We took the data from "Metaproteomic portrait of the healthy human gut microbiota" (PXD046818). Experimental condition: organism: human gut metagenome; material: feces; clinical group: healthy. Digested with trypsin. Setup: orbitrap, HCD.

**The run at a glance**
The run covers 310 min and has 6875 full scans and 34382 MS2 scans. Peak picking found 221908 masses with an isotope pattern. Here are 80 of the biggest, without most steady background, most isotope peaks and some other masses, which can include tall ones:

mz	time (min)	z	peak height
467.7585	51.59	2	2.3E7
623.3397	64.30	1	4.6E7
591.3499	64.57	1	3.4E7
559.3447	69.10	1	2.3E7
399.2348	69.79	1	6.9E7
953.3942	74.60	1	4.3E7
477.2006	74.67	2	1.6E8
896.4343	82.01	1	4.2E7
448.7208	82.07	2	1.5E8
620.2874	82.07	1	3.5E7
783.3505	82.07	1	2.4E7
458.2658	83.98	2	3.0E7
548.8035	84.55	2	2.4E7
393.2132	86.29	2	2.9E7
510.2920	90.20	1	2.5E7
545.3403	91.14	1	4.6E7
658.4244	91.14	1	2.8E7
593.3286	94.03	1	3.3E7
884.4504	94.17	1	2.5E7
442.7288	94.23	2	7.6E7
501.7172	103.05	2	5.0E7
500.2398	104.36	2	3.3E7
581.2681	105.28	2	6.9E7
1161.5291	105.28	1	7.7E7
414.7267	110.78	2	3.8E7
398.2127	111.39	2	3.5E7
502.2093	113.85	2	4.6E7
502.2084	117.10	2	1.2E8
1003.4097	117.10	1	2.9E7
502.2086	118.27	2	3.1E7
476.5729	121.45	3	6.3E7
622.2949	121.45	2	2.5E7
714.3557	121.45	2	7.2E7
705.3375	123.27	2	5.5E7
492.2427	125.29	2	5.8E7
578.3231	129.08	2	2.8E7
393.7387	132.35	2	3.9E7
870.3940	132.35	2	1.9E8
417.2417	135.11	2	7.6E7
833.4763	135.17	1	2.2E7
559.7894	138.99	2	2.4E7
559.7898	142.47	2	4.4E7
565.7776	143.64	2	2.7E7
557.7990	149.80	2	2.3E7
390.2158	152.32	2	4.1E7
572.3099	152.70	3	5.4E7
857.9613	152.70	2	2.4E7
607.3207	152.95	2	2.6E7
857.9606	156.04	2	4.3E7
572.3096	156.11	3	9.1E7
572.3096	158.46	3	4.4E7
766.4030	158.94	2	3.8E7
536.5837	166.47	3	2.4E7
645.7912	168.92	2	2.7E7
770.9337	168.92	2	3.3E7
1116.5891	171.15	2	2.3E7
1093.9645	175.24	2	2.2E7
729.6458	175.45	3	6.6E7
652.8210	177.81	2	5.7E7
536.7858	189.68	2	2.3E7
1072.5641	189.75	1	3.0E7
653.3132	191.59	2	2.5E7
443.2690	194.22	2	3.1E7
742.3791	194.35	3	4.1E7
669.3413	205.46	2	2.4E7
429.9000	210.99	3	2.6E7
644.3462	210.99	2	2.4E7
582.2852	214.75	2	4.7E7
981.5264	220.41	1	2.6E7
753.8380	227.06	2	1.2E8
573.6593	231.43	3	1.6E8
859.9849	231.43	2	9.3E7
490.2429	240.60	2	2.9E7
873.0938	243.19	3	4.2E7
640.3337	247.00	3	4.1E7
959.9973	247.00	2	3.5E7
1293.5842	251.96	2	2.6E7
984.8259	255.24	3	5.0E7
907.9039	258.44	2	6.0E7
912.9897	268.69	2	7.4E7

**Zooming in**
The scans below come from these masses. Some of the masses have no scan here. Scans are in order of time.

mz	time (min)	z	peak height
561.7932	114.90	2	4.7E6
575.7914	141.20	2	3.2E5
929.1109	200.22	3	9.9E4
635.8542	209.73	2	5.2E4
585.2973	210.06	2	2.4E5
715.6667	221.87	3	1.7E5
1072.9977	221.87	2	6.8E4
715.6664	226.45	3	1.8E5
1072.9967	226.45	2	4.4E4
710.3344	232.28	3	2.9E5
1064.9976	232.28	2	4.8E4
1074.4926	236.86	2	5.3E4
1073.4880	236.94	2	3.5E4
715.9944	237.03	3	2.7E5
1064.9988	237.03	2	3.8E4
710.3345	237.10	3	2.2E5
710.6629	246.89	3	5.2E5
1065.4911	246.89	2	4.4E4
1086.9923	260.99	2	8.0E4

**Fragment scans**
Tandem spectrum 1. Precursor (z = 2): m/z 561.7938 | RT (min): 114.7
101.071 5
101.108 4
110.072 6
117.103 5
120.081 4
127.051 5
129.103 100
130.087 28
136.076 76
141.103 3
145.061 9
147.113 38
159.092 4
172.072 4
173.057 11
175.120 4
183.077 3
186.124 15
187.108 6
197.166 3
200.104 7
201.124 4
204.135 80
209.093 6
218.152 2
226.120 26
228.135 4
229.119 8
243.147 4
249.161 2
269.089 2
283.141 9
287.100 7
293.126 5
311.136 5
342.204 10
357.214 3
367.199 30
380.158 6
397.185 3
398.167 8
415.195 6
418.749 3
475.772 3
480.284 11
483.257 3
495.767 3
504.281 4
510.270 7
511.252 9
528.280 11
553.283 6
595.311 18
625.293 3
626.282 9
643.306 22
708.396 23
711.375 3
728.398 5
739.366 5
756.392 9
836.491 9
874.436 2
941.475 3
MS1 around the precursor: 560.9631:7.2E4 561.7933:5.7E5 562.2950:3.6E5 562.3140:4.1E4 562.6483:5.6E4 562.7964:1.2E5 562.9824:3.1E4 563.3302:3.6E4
What each peak is: 101.108 -> immonium K, 129.103 -> y1-18, 130.087 -> y1-17, 136.076 -> immonium Y, 145.061 -> a2, 147.113 -> y1, 172.072 -> int. GN, 173.057 -> b2, 186.124 -> y2-18, 187.108 -> y2-17, 201.124 -> int. LD-28, 204.135 -> y2, 229.119 -> int. LD, 243.147 -> int. NK, 269.089 -> b3-18, 287.100 -> b3, 342.204 -> int. LDL, 357.214 -> int. KLD, 367.199 -> y3, 397.185 -> b4-18, 398.167 -> b4-17, 415.195 -> b4, 418.749 -> y7^2, 475.772 -> y8^2, 480.284 -> y4, 495.767 -> y9-17^2, 504.281 -> y9^2, 510.270 -> b5-18, 511.252 -> b5-17, 528.280 -> b5, 553.283 -> precursor-17^2, 595.311 -> y5, 625.293 -> b6-18, 626.282 -> b6-17, 643.306 -> b6, 708.396 -> y6, 728.398 -> a7, 739.366 -> b7-17, 756.392 -> b7, 836.491 -> y7
Likeliest peptide: DGNKLDLYGK [likely]; alternatively DGNKLDIYGK [long shot]

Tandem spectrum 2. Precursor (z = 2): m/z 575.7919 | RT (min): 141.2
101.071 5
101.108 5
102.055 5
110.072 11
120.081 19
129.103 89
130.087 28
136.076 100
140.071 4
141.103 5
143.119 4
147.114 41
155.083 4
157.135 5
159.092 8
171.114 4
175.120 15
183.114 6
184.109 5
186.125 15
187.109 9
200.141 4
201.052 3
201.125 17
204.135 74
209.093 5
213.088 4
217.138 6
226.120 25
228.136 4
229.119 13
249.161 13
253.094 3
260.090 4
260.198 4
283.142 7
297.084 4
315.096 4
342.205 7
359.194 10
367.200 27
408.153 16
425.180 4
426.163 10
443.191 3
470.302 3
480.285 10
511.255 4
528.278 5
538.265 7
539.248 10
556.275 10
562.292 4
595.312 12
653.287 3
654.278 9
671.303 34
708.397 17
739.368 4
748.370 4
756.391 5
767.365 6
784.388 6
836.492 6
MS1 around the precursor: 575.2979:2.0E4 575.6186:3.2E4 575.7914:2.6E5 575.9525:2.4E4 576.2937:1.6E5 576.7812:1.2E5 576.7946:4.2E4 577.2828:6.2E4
What each peak is: 101.108 -> immonium K, 129.103 -> y1-18, 130.087 -> y1-17, 136.076 -> immonium Y, 147.114 -> y1, 186.125 -> y2-18, 187.109 -> y2-17, 201.052 -> b2, 201.125 -> int. LD-28, 204.135 -> y2, 229.119 -> int. LD, 297.084 -> b3-18, 315.096 -> b3, 342.205 -> int. LDL, 367.200 -> y3, 425.180 -> b4-18, 426.163 -> b4-17, 443.191 -> b4, 470.302 -> int. KLDL, 480.285 -> y4, 528.278 -> a5, 538.265 -> b5-18, 539.248 -> b5-17, 556.275 -> b5, 595.312 -> y5, 653.287 -> b6-18, 654.278 -> b6-17, 671.303 -> b6, 708.397 -> y6, 756.391 -> a7, 767.365 -> b7-17, 784.388 -> b7, 836.492 -> y7
Likeliest peptide: [Formyl]-DGNKLDLYGK [likely]; alternatively [Formyl]-DGNKLDIYGK [long shot]

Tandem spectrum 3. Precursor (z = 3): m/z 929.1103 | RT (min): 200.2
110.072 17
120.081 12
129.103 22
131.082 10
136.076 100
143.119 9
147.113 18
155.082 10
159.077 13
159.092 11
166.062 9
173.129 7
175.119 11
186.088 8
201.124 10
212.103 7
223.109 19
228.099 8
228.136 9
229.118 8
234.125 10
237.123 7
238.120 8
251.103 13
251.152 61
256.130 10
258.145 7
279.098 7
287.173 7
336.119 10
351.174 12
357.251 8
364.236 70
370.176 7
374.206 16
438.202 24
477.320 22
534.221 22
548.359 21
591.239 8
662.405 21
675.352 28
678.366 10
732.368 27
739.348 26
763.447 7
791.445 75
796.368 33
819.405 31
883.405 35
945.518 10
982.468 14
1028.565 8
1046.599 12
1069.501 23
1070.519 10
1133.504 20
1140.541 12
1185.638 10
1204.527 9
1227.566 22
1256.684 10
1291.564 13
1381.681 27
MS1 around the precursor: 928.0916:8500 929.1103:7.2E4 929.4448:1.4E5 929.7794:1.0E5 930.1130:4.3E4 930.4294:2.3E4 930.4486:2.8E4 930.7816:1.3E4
What each peak is: 110.072 -> immonium H, 120.081 -> immonium F, 129.103 -> y1-18, 131.082 -> int. GT-28, 136.076 -> immonium Y, 147.113 -> y1, 155.082 -> int. PG, 159.077 -> int. GT, 173.129 -> int. IS-28, 186.088 -> int. AN, 201.124 -> int. IS, 212.103 -> int. GPG, 223.109 -> int. SY-28, 238.120 -> int. PGT-18, 251.103 -> int. SY, 251.152 -> b2, 256.130 -> int. PGT, 258.145 -> int. GIS, 279.098 -> int. YD, 287.173 -> y3-64, 336.119 -> int. YDG, 351.174 -> y3, 364.236 -> b3, 370.176 -> y7^2, 374.206 -> y4-64, 438.202 -> y4, 477.320 -> b4, 534.221 -> int. PGTYD, 548.359 -> b5, 591.239 -> int. PGTYDG, 662.405 -> b6, 675.352 -> y7-64, 732.368 -> y8-64, 739.348 -> y7, 763.447 -> a7, 791.445 -> b7, 796.368 -> y8, 819.405 -> y9-64, 883.405 -> y9, 945.518 -> b9, 982.468 -> y10-64, 1028.565 -> b10-18, 1069.501 -> y11-64, 1133.504 -> y11, 1140.541 -> y12-64, 1204.527 -> y12, 1227.566 -> y13-64, 1291.564 -> y13, 1381.681 -> b13
Likeliest peptide: LHLIANEPGTYDGISASYSGPGFSGM[Oxidation]K [near certain]

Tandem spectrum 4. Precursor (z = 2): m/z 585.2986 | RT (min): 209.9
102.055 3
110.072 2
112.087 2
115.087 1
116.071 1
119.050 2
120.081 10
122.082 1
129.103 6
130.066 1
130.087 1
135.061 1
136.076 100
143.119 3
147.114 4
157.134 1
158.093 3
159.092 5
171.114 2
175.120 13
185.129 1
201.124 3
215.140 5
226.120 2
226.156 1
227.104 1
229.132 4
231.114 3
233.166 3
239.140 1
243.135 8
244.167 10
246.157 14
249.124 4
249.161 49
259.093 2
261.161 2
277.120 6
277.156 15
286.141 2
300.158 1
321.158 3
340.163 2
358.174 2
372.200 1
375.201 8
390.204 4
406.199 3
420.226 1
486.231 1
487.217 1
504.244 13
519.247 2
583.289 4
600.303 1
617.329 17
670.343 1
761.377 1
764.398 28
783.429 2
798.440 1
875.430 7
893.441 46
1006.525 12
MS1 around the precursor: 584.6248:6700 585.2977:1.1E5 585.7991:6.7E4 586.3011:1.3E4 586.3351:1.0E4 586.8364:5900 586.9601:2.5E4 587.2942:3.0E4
What each peak is: 102.055 -> immonium E, 112.087 -> immonium R-17, 120.081 -> immonium F, 136.076 -> immonium Y, 158.093 -> y1-17, 175.120 -> y1, 215.140 -> int. LE-28, 229.132 -> y2-17, 233.166 -> int. FL-28, 243.135 -> int. LE, 246.157 -> y2, 249.124 -> int. EF-28, 249.161 -> a2, 259.093 -> int. EE, 261.161 -> int. FL, 277.120 -> int. EF, 277.156 -> b2, 358.174 -> y3-17, 375.201 -> y3, 390.204 -> int. LEF, 406.199 -> b3, 486.231 -> y4-18, 487.217 -> y4-17, 504.244 -> y4, 519.247 -> int. EFLE, 600.303 -> y5-17, 617.329 -> y5, 764.398 -> y6, 875.430 -> y7-18, 893.441 -> y7, 1006.525 -> y8
Likeliest peptide: YLEFLEEAR [near certain]

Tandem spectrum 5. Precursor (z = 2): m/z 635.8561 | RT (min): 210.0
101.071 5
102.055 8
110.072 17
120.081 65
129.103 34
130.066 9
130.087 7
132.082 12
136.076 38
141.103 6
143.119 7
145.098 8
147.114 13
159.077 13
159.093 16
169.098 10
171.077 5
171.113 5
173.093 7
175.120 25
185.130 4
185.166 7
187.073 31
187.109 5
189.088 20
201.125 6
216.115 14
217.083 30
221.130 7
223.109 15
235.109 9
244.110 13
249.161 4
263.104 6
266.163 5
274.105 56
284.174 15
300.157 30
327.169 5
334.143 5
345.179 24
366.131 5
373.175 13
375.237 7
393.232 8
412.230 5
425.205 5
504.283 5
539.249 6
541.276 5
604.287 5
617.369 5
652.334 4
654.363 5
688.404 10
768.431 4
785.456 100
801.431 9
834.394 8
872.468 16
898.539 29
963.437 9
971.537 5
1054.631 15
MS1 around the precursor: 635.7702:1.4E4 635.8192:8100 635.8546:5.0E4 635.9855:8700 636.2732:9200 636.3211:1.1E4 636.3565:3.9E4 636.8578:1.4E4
What each peak is: 102.055 -> immonium E, 175.120 -> y1, 189.088 -> a2, 217.083 -> b2, 274.105 -> b3, 345.179 -> a4, 373.175 -> b4, 375.237 -> y3, 393.232 -> y7^2, 504.283 -> y4, 617.369 -> y5, 688.404 -> y6, 768.431 -> y7-17, 785.456 -> y7, 898.539 -> y8, 1054.631 -> y10
Likeliest peptide: SEGVLPAIESLR [near certain]

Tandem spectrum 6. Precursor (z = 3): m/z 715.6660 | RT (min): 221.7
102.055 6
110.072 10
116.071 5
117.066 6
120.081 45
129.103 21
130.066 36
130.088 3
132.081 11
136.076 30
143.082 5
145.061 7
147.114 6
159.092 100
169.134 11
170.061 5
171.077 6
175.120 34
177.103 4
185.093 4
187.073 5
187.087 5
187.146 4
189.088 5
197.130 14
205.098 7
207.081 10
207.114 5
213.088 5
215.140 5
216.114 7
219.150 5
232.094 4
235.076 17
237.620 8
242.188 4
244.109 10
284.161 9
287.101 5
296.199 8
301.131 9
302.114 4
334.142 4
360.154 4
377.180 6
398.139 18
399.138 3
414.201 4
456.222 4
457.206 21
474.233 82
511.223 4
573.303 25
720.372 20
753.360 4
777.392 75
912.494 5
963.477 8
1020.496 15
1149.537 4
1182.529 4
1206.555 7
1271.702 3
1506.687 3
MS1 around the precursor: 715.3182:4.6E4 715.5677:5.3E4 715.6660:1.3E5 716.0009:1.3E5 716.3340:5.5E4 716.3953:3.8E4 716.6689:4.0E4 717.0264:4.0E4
What each peak is: 102.055 -> immonium E, 120.081 -> immonium F, 136.076 -> immonium Y, 159.092 -> immonium W, 169.134 -> int. VP-28, 171.077 -> b2-64, 175.120 -> y1, 177.103 -> int. GF-28, 185.093 -> int. PS, 187.073 -> int. GE, 197.130 -> int. VP, 205.098 -> int. GF, 207.081 -> a2, 216.114 -> int. WG-28, 235.076 -> b2, 237.620 -> y4^2, 242.188 -> int. LK, 244.109 -> int. WG, 284.161 -> int. VPS, 301.131 -> int. NW, 334.142 -> b3-64, 360.154 -> y3-17, 377.180 -> y3, 398.139 -> b3, 456.222 -> y4-18, 457.206 -> y4-17, 474.233 -> y4, 511.223 -> b4, 573.303 -> y5, 720.372 -> y6, 753.360 -> b6, 777.392 -> y7, 963.477 -> y8, 1020.496 -> y9, 1149.537 -> y10, 1182.529 -> b10, 1206.555 -> y11, 1506.687 -> y13
Likeliest peptide: M[Oxidation]SYLKNWGEGWGFVPSDR [near certain]

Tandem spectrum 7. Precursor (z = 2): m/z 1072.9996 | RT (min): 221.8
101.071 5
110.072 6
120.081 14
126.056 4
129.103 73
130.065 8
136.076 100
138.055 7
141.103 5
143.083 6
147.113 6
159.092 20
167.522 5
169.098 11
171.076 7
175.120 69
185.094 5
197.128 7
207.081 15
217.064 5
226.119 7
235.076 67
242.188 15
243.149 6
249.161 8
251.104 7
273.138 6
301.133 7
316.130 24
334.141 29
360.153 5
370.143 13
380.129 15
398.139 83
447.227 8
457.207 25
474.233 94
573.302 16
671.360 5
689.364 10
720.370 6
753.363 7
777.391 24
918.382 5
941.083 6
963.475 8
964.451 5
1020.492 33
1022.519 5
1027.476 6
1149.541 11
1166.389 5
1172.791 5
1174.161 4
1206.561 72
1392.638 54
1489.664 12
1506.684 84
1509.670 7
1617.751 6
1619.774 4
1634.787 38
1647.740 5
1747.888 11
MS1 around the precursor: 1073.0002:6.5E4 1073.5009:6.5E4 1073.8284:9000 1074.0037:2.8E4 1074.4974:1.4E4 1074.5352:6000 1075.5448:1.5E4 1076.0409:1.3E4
Same neutral mass as scan 6, in a different charge state and at about the same time. The peaks in common include scan 6's y5, y6, y7, y8, y9, y10, y11 and y13.
What each peak is: 120.081 -> immonium F, 136.076 -> immonium Y, 159.092 -> immonium W, 171.076 -> b2-64, 175.120 -> y1, 185.094 -> int. PS, 197.128 -> int. VP, 207.081 -> a2, 217.064 -> b2-18, 235.076 -> b2, 242.188 -> int. LK, 243.149 -> int. KN, 251.104 -> int. SY, 273.138 -> int. NW-28, 301.133 -> int. NW, 334.141 -> b3-64, 360.153 -> y3-17, 370.143 -> a3, 380.129 -> b3-18, 398.139 -> b3, 447.227 -> b4-64, 457.207 -> y4-17, 474.233 -> y4, 573.302 -> y5, 689.364 -> b6-64, 720.370 -> y6, 753.363 -> b6, 777.391 -> y7, 963.475 -> y8, 1020.492 -> y9, 1149.541 -> y10, 1206.561 -> y11, 1392.638 -> y12, 1489.664 -> y13-17, 1506.684 -> y13, 1617.751 -> y14-17, 1634.787 -> y14
Likeliest peptide: M[Oxidation]SYLKNWGEGWGFVPSDR [near certain]

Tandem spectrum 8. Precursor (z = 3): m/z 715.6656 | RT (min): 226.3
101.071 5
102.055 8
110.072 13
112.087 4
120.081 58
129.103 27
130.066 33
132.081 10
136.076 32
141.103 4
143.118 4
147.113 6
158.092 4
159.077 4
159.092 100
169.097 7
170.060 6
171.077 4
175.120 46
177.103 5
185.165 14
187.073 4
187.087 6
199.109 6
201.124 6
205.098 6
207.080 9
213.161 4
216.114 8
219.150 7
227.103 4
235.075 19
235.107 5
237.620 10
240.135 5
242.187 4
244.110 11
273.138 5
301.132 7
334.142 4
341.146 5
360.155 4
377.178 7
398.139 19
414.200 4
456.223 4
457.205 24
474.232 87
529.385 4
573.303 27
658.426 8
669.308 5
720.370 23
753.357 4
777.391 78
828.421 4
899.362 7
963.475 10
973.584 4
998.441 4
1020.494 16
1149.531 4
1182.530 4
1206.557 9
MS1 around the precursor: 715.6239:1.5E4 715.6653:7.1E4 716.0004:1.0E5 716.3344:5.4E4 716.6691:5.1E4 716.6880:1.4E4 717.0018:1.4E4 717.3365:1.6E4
The same precursor as scan 6, but 5 min later. Shared peaks include scan 6's y4^2, y5, y6, y7, y8, y9, y10 and y11.
What each peak is: 102.055 -> immonium E, 112.087 -> immonium R-17, 120.081 -> immonium F, 136.076 -> immonium Y, 158.092 -> y1-17, 159.077 -> int. GE-28, 159.092 -> immonium W, 171.077 -> b2-64, 175.120 -> y1, 177.103 -> int. GF-28, 187.073 -> int. GE, 205.098 -> int. GF, 207.080 -> a2, 216.114 -> int. WG-28, 235.075 -> b2, 237.620 -> y4^2, 242.187 -> int. LK, 244.110 -> int. WG, 301.132 -> int. NW, 334.142 -> b3-64, 360.155 -> y3-17, 377.178 -> y3, 398.139 -> b3, 456.223 -> y4-18, 457.205 -> y4-17, 474.232 -> y4, 573.303 -> y5, 720.370 -> y6, 753.357 -> b6, 777.391 -> y7, 963.475 -> y8, 1020.494 -> y9, 1149.531 -> y10, 1182.530 -> b10, 1206.557 -> y11
Likeliest peptide: M[Oxidation]SYLKNWGEGWGFVPSDR [near certain]

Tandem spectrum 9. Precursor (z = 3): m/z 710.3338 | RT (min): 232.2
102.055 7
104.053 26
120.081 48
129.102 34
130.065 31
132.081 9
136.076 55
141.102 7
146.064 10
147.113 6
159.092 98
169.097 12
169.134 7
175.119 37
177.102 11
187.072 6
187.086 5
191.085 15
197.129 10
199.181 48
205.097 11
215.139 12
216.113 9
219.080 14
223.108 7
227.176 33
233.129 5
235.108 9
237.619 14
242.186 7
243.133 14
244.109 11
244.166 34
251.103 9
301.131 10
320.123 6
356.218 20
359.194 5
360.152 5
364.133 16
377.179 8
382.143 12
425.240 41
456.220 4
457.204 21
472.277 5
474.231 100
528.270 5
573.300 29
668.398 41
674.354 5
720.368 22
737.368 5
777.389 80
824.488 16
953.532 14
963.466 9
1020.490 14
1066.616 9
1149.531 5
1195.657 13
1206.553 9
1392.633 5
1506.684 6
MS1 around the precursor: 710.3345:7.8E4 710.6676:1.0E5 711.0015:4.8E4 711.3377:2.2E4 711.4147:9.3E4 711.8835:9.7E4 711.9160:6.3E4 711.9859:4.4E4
Compared with scan 8, the neutral mass is about 16.00 Da lighter. The peaks in common include scan 8's y4^2, y5, y6, y7, y8, y9, y10 and y11. Shifted by that mass: scan 8's b2 to 219.080, b3 to 382.143, b6 to 737.368.
What each peak is: 102.055 -> immonium E, 104.053 -> immonium M, 120.081 -> immonium F, 136.076 -> immonium Y, 159.092 -> immonium W, 169.134 -> int. VP-28, 175.119 -> y1, 177.102 -> int. GF-28, 187.072 -> int. GE, 191.085 -> a2, 197.129 -> int. VP, 205.097 -> int. GF, 216.113 -> int. WG-28, 219.080 -> b2, 223.108 -> int. SY-28, 237.619 -> y4^2, 242.186 -> int. LK, 244.109 -> int. WG, 251.103 -> int. SY, 301.131 -> int. NW, 360.152 -> y3-17, 364.133 -> b3-18, 377.179 -> y3, 382.143 -> b3, 456.220 -> y4-18, 457.204 -> y4-17, 474.231 -> y4, 573.300 -> y5, 720.368 -> y6, 737.368 -> b6, 777.389 -> y7, 963.466 -> y8, 1020.490 -> y9, 1149.531 -> y10, 1206.553 -> y11, 1392.633 -> y12, 1506.684 -> y13
Likeliest peptide: MSYLKNWGEGWGFVPSDR [near certain]

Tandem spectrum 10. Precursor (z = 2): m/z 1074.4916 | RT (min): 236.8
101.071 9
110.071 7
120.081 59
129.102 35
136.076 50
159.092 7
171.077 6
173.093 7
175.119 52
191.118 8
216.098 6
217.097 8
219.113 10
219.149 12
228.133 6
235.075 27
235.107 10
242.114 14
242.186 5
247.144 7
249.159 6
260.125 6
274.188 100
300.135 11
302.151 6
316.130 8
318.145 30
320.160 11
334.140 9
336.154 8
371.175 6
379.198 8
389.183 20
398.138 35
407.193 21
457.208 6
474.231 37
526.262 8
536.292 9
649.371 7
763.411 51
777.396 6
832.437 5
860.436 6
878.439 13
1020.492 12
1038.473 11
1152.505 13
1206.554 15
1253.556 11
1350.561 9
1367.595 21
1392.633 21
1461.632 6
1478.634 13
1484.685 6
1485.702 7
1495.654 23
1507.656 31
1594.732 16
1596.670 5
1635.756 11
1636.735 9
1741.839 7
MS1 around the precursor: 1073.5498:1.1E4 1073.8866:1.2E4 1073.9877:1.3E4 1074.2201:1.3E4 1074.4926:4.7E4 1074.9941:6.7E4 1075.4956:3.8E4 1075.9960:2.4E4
What each peak is: 120.081 -> immonium F, 136.076 -> immonium Y, 159.092 -> immonium W, 171.077 -> b2-64, 175.119 -> y1, 235.075 -> b2, 334.140 -> b3-64, 398.138 -> b3, 457.208 -> y4-17, 474.231 -> y4, 777.396 -> y7, 1020.492 -> y9, 1206.554 -> y11, 1392.633 -> y12, 1507.656 -> y13, 1635.756 -> y14
Likeliest peptide: M[Oxidation]SYLKN[Deamidated]WGEGWGFVPSDR isolated at M+2 [very likely]

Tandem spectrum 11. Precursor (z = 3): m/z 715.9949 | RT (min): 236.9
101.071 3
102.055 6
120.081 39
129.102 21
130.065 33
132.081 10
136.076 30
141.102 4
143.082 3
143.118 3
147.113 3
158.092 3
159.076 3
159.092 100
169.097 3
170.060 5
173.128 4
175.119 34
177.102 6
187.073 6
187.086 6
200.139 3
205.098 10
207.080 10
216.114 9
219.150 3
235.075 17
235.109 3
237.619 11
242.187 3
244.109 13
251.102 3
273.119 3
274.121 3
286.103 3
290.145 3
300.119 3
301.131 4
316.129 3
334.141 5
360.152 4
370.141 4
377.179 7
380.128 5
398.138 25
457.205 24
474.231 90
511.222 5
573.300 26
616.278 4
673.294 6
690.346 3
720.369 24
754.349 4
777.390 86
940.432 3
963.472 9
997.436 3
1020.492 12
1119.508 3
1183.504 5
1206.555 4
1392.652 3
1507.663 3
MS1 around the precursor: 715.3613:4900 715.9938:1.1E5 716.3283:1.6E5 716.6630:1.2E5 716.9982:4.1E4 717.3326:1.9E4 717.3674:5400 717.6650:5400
Against scan 7, this peptide measures about 0.98 Da heavier. The peaks in common include scan 7's y1, y4, y5, y6, y7, y8, y9 and y11. Moved by the same mass: scan 7's b6 to 754.349, y13 to 1507.663.
What each peak is: 102.055 -> immonium E, 120.081 -> immonium F, 136.076 -> immonium Y, 158.092 -> y1-17, 159.076 -> int. GE-28, 159.092 -> immonium W, 175.119 -> y1, 177.102 -> int. GF-28, 187.073 -> int. GE, 205.098 -> int. GF, 207.080 -> a2, 216.114 -> int. WG-28, 235.075 -> b2, 237.619 -> y4^2, 242.187 -> int. LK, 244.109 -> int. WG, 251.102 -> int. SY, 273.119 -> y2-17, 290.145 -> y2, 300.119 -> int. PSD, 301.131 -> int. GWG, 334.141 -> b3-64, 360.152 -> y3-17, 370.141 -> a3, 377.179 -> y3, 380.128 -> b3-18, 398.138 -> b3, 457.205 -> y4-17, 474.231 -> y4, 511.222 -> b4, 573.300 -> y5, 690.346 -> b6-64, 720.369 -> y6, 754.349 -> b6, 777.390 -> y7, 940.432 -> b7, 963.472 -> y8, 1020.492 -> y9, 1119.508 -> b10-64, 1183.504 -> b10, 1206.555 -> y11, 1507.663 -> y13
Likeliest peptide: M[Oxidation]SYLKN[Deamidated]WGEGWGFVPSDR [near certain]

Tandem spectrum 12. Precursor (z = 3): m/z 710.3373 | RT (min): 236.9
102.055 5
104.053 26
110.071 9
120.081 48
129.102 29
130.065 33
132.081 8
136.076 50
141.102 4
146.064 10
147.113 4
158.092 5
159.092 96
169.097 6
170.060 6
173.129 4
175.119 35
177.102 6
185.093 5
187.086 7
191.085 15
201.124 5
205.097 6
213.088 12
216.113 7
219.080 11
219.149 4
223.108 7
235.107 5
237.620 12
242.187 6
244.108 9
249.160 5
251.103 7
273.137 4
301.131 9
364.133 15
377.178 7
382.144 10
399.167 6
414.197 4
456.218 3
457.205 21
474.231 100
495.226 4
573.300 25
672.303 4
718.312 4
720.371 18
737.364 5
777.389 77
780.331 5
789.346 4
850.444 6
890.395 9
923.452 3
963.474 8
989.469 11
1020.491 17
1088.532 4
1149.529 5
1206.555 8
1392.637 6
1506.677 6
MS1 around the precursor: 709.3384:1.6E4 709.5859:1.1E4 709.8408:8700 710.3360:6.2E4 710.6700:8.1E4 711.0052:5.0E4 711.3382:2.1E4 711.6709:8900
The same precursor as scan 9, but 5 min later. Recurring here: scan 9's y6, y7, y8, y9, y10, y11, y12 and y13.
What each peak is: 102.055 -> immonium E, 104.053 -> immonium M, 120.081 -> immonium F, 136.076 -> immonium Y, 158.092 -> y1-17, 159.092 -> immonium W, 175.119 -> y1, 177.102 -> int. GF-28, 185.093 -> int. PS, 191.085 -> a2, 205.097 -> int. GF, 216.113 -> int. WG-28, 219.080 -> b2, 223.108 -> int. SY-28, 237.620 -> y4^2, 242.187 -> int. LK, 244.108 -> int. WG, 251.103 -> int. SY, 273.137 -> int. NW-28, 301.131 -> int. NW, 364.133 -> b3-18, 377.178 -> y3, 382.144 -> b3, 456.218 -> y4-18, 457.205 -> y4-17, 474.231 -> y4, 495.226 -> b4, 573.300 -> y5, 720.371 -> y6, 737.364 -> b6, 777.389 -> y7, 923.452 -> b7, 963.474 -> y8, 1020.491 -> y9, 1149.529 -> y10, 1206.555 -> y11, 1392.637 -> y12, 1506.677 -> y13
Likeliest peptide: MSYLKNWGEGWGFVPSDR [near certain]

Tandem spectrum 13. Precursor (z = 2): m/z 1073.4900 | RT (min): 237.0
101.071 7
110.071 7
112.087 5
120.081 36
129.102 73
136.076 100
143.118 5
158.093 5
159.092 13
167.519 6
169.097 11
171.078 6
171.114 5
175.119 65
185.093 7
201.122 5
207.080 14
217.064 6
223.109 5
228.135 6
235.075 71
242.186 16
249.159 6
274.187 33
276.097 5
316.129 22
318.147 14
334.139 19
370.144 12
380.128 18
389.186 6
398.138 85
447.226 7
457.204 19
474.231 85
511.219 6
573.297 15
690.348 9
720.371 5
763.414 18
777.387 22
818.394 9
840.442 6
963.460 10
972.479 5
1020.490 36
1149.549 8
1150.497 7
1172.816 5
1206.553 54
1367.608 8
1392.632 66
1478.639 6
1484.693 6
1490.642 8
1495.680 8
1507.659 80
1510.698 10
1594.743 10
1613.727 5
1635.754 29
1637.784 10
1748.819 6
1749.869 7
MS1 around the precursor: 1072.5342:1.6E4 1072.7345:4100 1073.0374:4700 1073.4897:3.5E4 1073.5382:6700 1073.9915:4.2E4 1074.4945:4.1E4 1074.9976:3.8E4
Same neutral mass as scan 11, in a different charge state and at about the same time. Recurring here: scan 11's y4, y5, y6, y7, y8, y9, y11 and y13.
What each peak is: 112.087 -> immonium R-17, 120.081 -> immonium F, 136.076 -> immonium Y, 158.093 -> y1-17, 159.092 -> immonium W, 171.078 -> b2-64, 175.119 -> y1, 185.093 -> int. PS, 207.080 -> a2, 217.064 -> b2-18, 235.075 -> b2, 242.186 -> int. LK, 334.139 -> b3-64, 370.144 -> a3, 380.128 -> b3-18, 398.138 -> b3, 447.226 -> b4-64, 457.204 -> y4-17, 474.231 -> y4, 511.219 -> b4, 573.297 -> y5, 690.348 -> b6-64, 720.371 -> y6, 777.387 -> y7, 963.460 -> y8, 1020.490 -> y9, 1206.553 -> y11, 1392.632 -> y12, 1490.642 -> y13-17, 1507.659 -> y13, 1635.754 -> y14
Likeliest peptide: M[Oxidation]SYLKN[Deamidated]WGEGWGFVPSDR [near certain]

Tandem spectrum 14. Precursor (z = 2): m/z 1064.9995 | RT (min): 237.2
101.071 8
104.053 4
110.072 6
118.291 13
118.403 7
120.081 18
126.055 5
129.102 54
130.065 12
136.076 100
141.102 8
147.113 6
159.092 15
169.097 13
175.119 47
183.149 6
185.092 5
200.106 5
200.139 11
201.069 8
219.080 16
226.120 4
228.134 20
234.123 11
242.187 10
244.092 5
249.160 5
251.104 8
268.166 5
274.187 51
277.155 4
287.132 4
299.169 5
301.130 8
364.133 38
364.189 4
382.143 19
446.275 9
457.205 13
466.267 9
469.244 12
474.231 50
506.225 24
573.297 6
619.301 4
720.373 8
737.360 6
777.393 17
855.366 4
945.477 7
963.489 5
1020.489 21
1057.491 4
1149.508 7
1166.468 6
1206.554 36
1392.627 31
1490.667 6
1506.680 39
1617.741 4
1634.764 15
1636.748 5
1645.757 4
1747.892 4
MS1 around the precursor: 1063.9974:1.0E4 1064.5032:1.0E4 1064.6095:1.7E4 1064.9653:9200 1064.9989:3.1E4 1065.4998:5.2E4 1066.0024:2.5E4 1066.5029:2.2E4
The same neutral mass as scan 9, at another charge, but 5 min later. Recurring here: that scan's y4, y5, y6, y7, y9, y11, y12 and y13.
What each peak is: 104.053 -> immonium M, 120.081 -> immonium F, 136.076 -> immonium Y, 159.092 -> immonium W, 175.119 -> y1, 185.092 -> int. PS, 201.069 -> b2-18, 219.080 -> b2, 242.187 -> int. LK, 244.092 -> int. GEG, 249.160 -> int. YL-28, 251.104 -> int. SY, 277.155 -> int. YL, 301.130 -> int. NW, 364.133 -> b3-18, 364.189 -> int. SYL, 382.143 -> b3, 457.205 -> y4-17, 474.231 -> y4, 573.297 -> y5, 720.373 -> y6, 737.360 -> b6, 777.393 -> y7, 1020.489 -> y9, 1149.508 -> b10-17, 1206.554 -> y11, 1392.627 -> y12, 1506.680 -> y13, 1617.741 -> y14-17, 1634.764 -> y14
Likeliest peptide: MSYLKNWGEGWGFVPSDR [near certain]

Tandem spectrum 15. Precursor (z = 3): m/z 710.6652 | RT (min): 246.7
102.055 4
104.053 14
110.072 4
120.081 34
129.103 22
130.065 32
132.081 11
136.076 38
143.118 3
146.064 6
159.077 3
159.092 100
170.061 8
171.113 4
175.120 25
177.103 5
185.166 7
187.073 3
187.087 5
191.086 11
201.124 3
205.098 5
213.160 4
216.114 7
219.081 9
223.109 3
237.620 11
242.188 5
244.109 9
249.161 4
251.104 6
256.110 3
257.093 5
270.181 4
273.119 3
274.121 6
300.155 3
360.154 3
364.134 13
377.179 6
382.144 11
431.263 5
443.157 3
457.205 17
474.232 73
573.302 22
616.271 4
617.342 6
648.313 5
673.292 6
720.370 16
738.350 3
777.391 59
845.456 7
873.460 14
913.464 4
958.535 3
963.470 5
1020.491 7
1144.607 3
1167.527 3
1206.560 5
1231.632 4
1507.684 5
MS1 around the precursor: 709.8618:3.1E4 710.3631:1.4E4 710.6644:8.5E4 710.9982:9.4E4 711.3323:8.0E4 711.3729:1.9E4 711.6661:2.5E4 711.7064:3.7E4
Against scan 12, this peptide measures about 0.98 Da heavier. The peaks in common include scan 12's y4, y4^2, y5, y6, y7, y8, y9 and y11. Shifted by that mass: that scan's b6 to 738.350.
What each peak is: 102.055 -> immonium E, 104.053 -> immonium M, 120.081 -> immonium F, 136.076 -> immonium Y, 159.077 -> int. GE-28, 159.092 -> immonium W, 175.120 -> y1, 177.103 -> int. GF-28, 187.073 -> int. GE, 191.086 -> a2, 205.098 -> int. GF, 216.114 -> int. WG-28, 219.081 -> b2, 223.109 -> int. SY-28, 237.620 -> y4^2, 242.188 -> int. LK, 244.109 -> int. WG, 251.104 -> int. SY, 273.119 -> y2-17, 360.154 -> y3-17, 364.134 -> b3-18, 377.179 -> y3, 382.144 -> b3, 457.205 -> y4-17, 474.232 -> y4, 573.302 -> y5, 720.370 -> y6, 738.350 -> b6, 777.391 -> y7, 963.470 -> y8, 1020.491 -> y9, 1167.527 -> b10, 1206.560 -> y11
Likeliest peptide: MSYLKN[Deamidated]WGEGWGFVPSDR [very likely]

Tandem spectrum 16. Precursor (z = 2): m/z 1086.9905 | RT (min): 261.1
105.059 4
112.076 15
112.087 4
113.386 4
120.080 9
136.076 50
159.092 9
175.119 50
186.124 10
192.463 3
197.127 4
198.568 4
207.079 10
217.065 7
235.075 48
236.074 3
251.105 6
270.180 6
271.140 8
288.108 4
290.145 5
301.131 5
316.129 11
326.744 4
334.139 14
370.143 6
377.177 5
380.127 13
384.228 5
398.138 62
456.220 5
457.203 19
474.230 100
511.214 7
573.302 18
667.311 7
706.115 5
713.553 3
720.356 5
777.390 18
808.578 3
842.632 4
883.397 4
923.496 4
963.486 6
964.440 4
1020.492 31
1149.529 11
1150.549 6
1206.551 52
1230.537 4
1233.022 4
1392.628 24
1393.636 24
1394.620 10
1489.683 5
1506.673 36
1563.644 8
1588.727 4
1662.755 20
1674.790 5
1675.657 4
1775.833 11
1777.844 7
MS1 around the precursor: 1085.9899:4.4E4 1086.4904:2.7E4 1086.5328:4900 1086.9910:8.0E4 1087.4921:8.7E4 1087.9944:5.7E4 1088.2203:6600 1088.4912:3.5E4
Compared with scan 7, this peptide measures about 27.98 Da heavier. Recurring here: that scan's y4, y5, y7, y9, y10, y11, y12 and y13. Shifted by that mass: that scan's y14 to 1662.755.
What each peak is: 112.087 -> immonium R-17, 120.080 -> immonium F, 136.076 -> immonium Y, 159.092 -> immonium W, 175.119 -> y1, 197.127 -> int. VP, 207.079 -> a2, 217.065 -> b2-18, 235.075 -> b2, 270.180 -> int. LK[Formyl], 271.140 -> int. K[Formyl]N, 290.145 -> y2, 301.131 -> int. NW, 334.139 -> b3-64, 370.143 -> a3, 377.177 -> y3, 380.127 -> b3-18, 398.138 -> b3, 456.220 -> y4-18, 457.203 -> y4-17, 474.230 -> y4, 573.302 -> y5, 667.311 -> b5, 777.390 -> y7, 1020.492 -> y9, 1149.529 -> y10, 1206.551 -> y11, 1392.628 -> y12, 1393.636 -> y12 M+1, 1506.673 -> y13, 1662.755 -> y14, 1775.833 -> y15
Likeliest peptide: M[Oxidation]SYLK[Formyl]NWGEGWGFVPSDR [very likely]

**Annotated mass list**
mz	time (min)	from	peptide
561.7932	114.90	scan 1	DGNKLDLYGK (I or L uncertain)
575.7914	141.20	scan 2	[Formyl]-DGNKLDLYGK (I or L uncertain)
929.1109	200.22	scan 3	LHLIANEPGTYDGISASYSGPGFSGM[Oxidation]K
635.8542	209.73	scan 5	SEGVLPAIESLR
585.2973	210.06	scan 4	YLEFLEEAR
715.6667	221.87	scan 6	M[Oxidation]SYLKNWGEGWGFVPSDR
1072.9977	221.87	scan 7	M[Oxidation]SYLKNWGEGWGFVPSDR
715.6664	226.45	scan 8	M[Oxidation]SYLKNWGEGWGFVPSDR
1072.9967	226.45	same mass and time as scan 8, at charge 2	M[Oxidation]SYLKNWGEGWGFVPSDR
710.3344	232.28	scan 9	MSYLKNWGEGWGFVPSDR
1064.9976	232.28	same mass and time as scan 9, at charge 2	MSYLKNWGEGWGFVPSDR
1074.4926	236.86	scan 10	M[Oxidation]SYLKN[Deamidated]WGEGWGFVPSDR isolated at M+2
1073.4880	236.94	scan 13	M[Oxidation]SYLKN[Deamidated]WGEGWGFVPSDR
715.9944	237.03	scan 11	M[Oxidation]SYLKN[Deamidated]WGEGWGFVPSDR
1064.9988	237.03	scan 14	MSYLKNWGEGWGFVPSDR
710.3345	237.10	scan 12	MSYLKNWGEGWGFVPSDR
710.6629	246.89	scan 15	MSYLKN[Deamidated]WGEGWGFVPSDR
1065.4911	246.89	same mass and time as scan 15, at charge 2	MSYLKN[Deamidated]WGEGWGFVPSDR
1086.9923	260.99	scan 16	M[Oxidation]SYLK[Formyl]NWGEGWGFVPSDR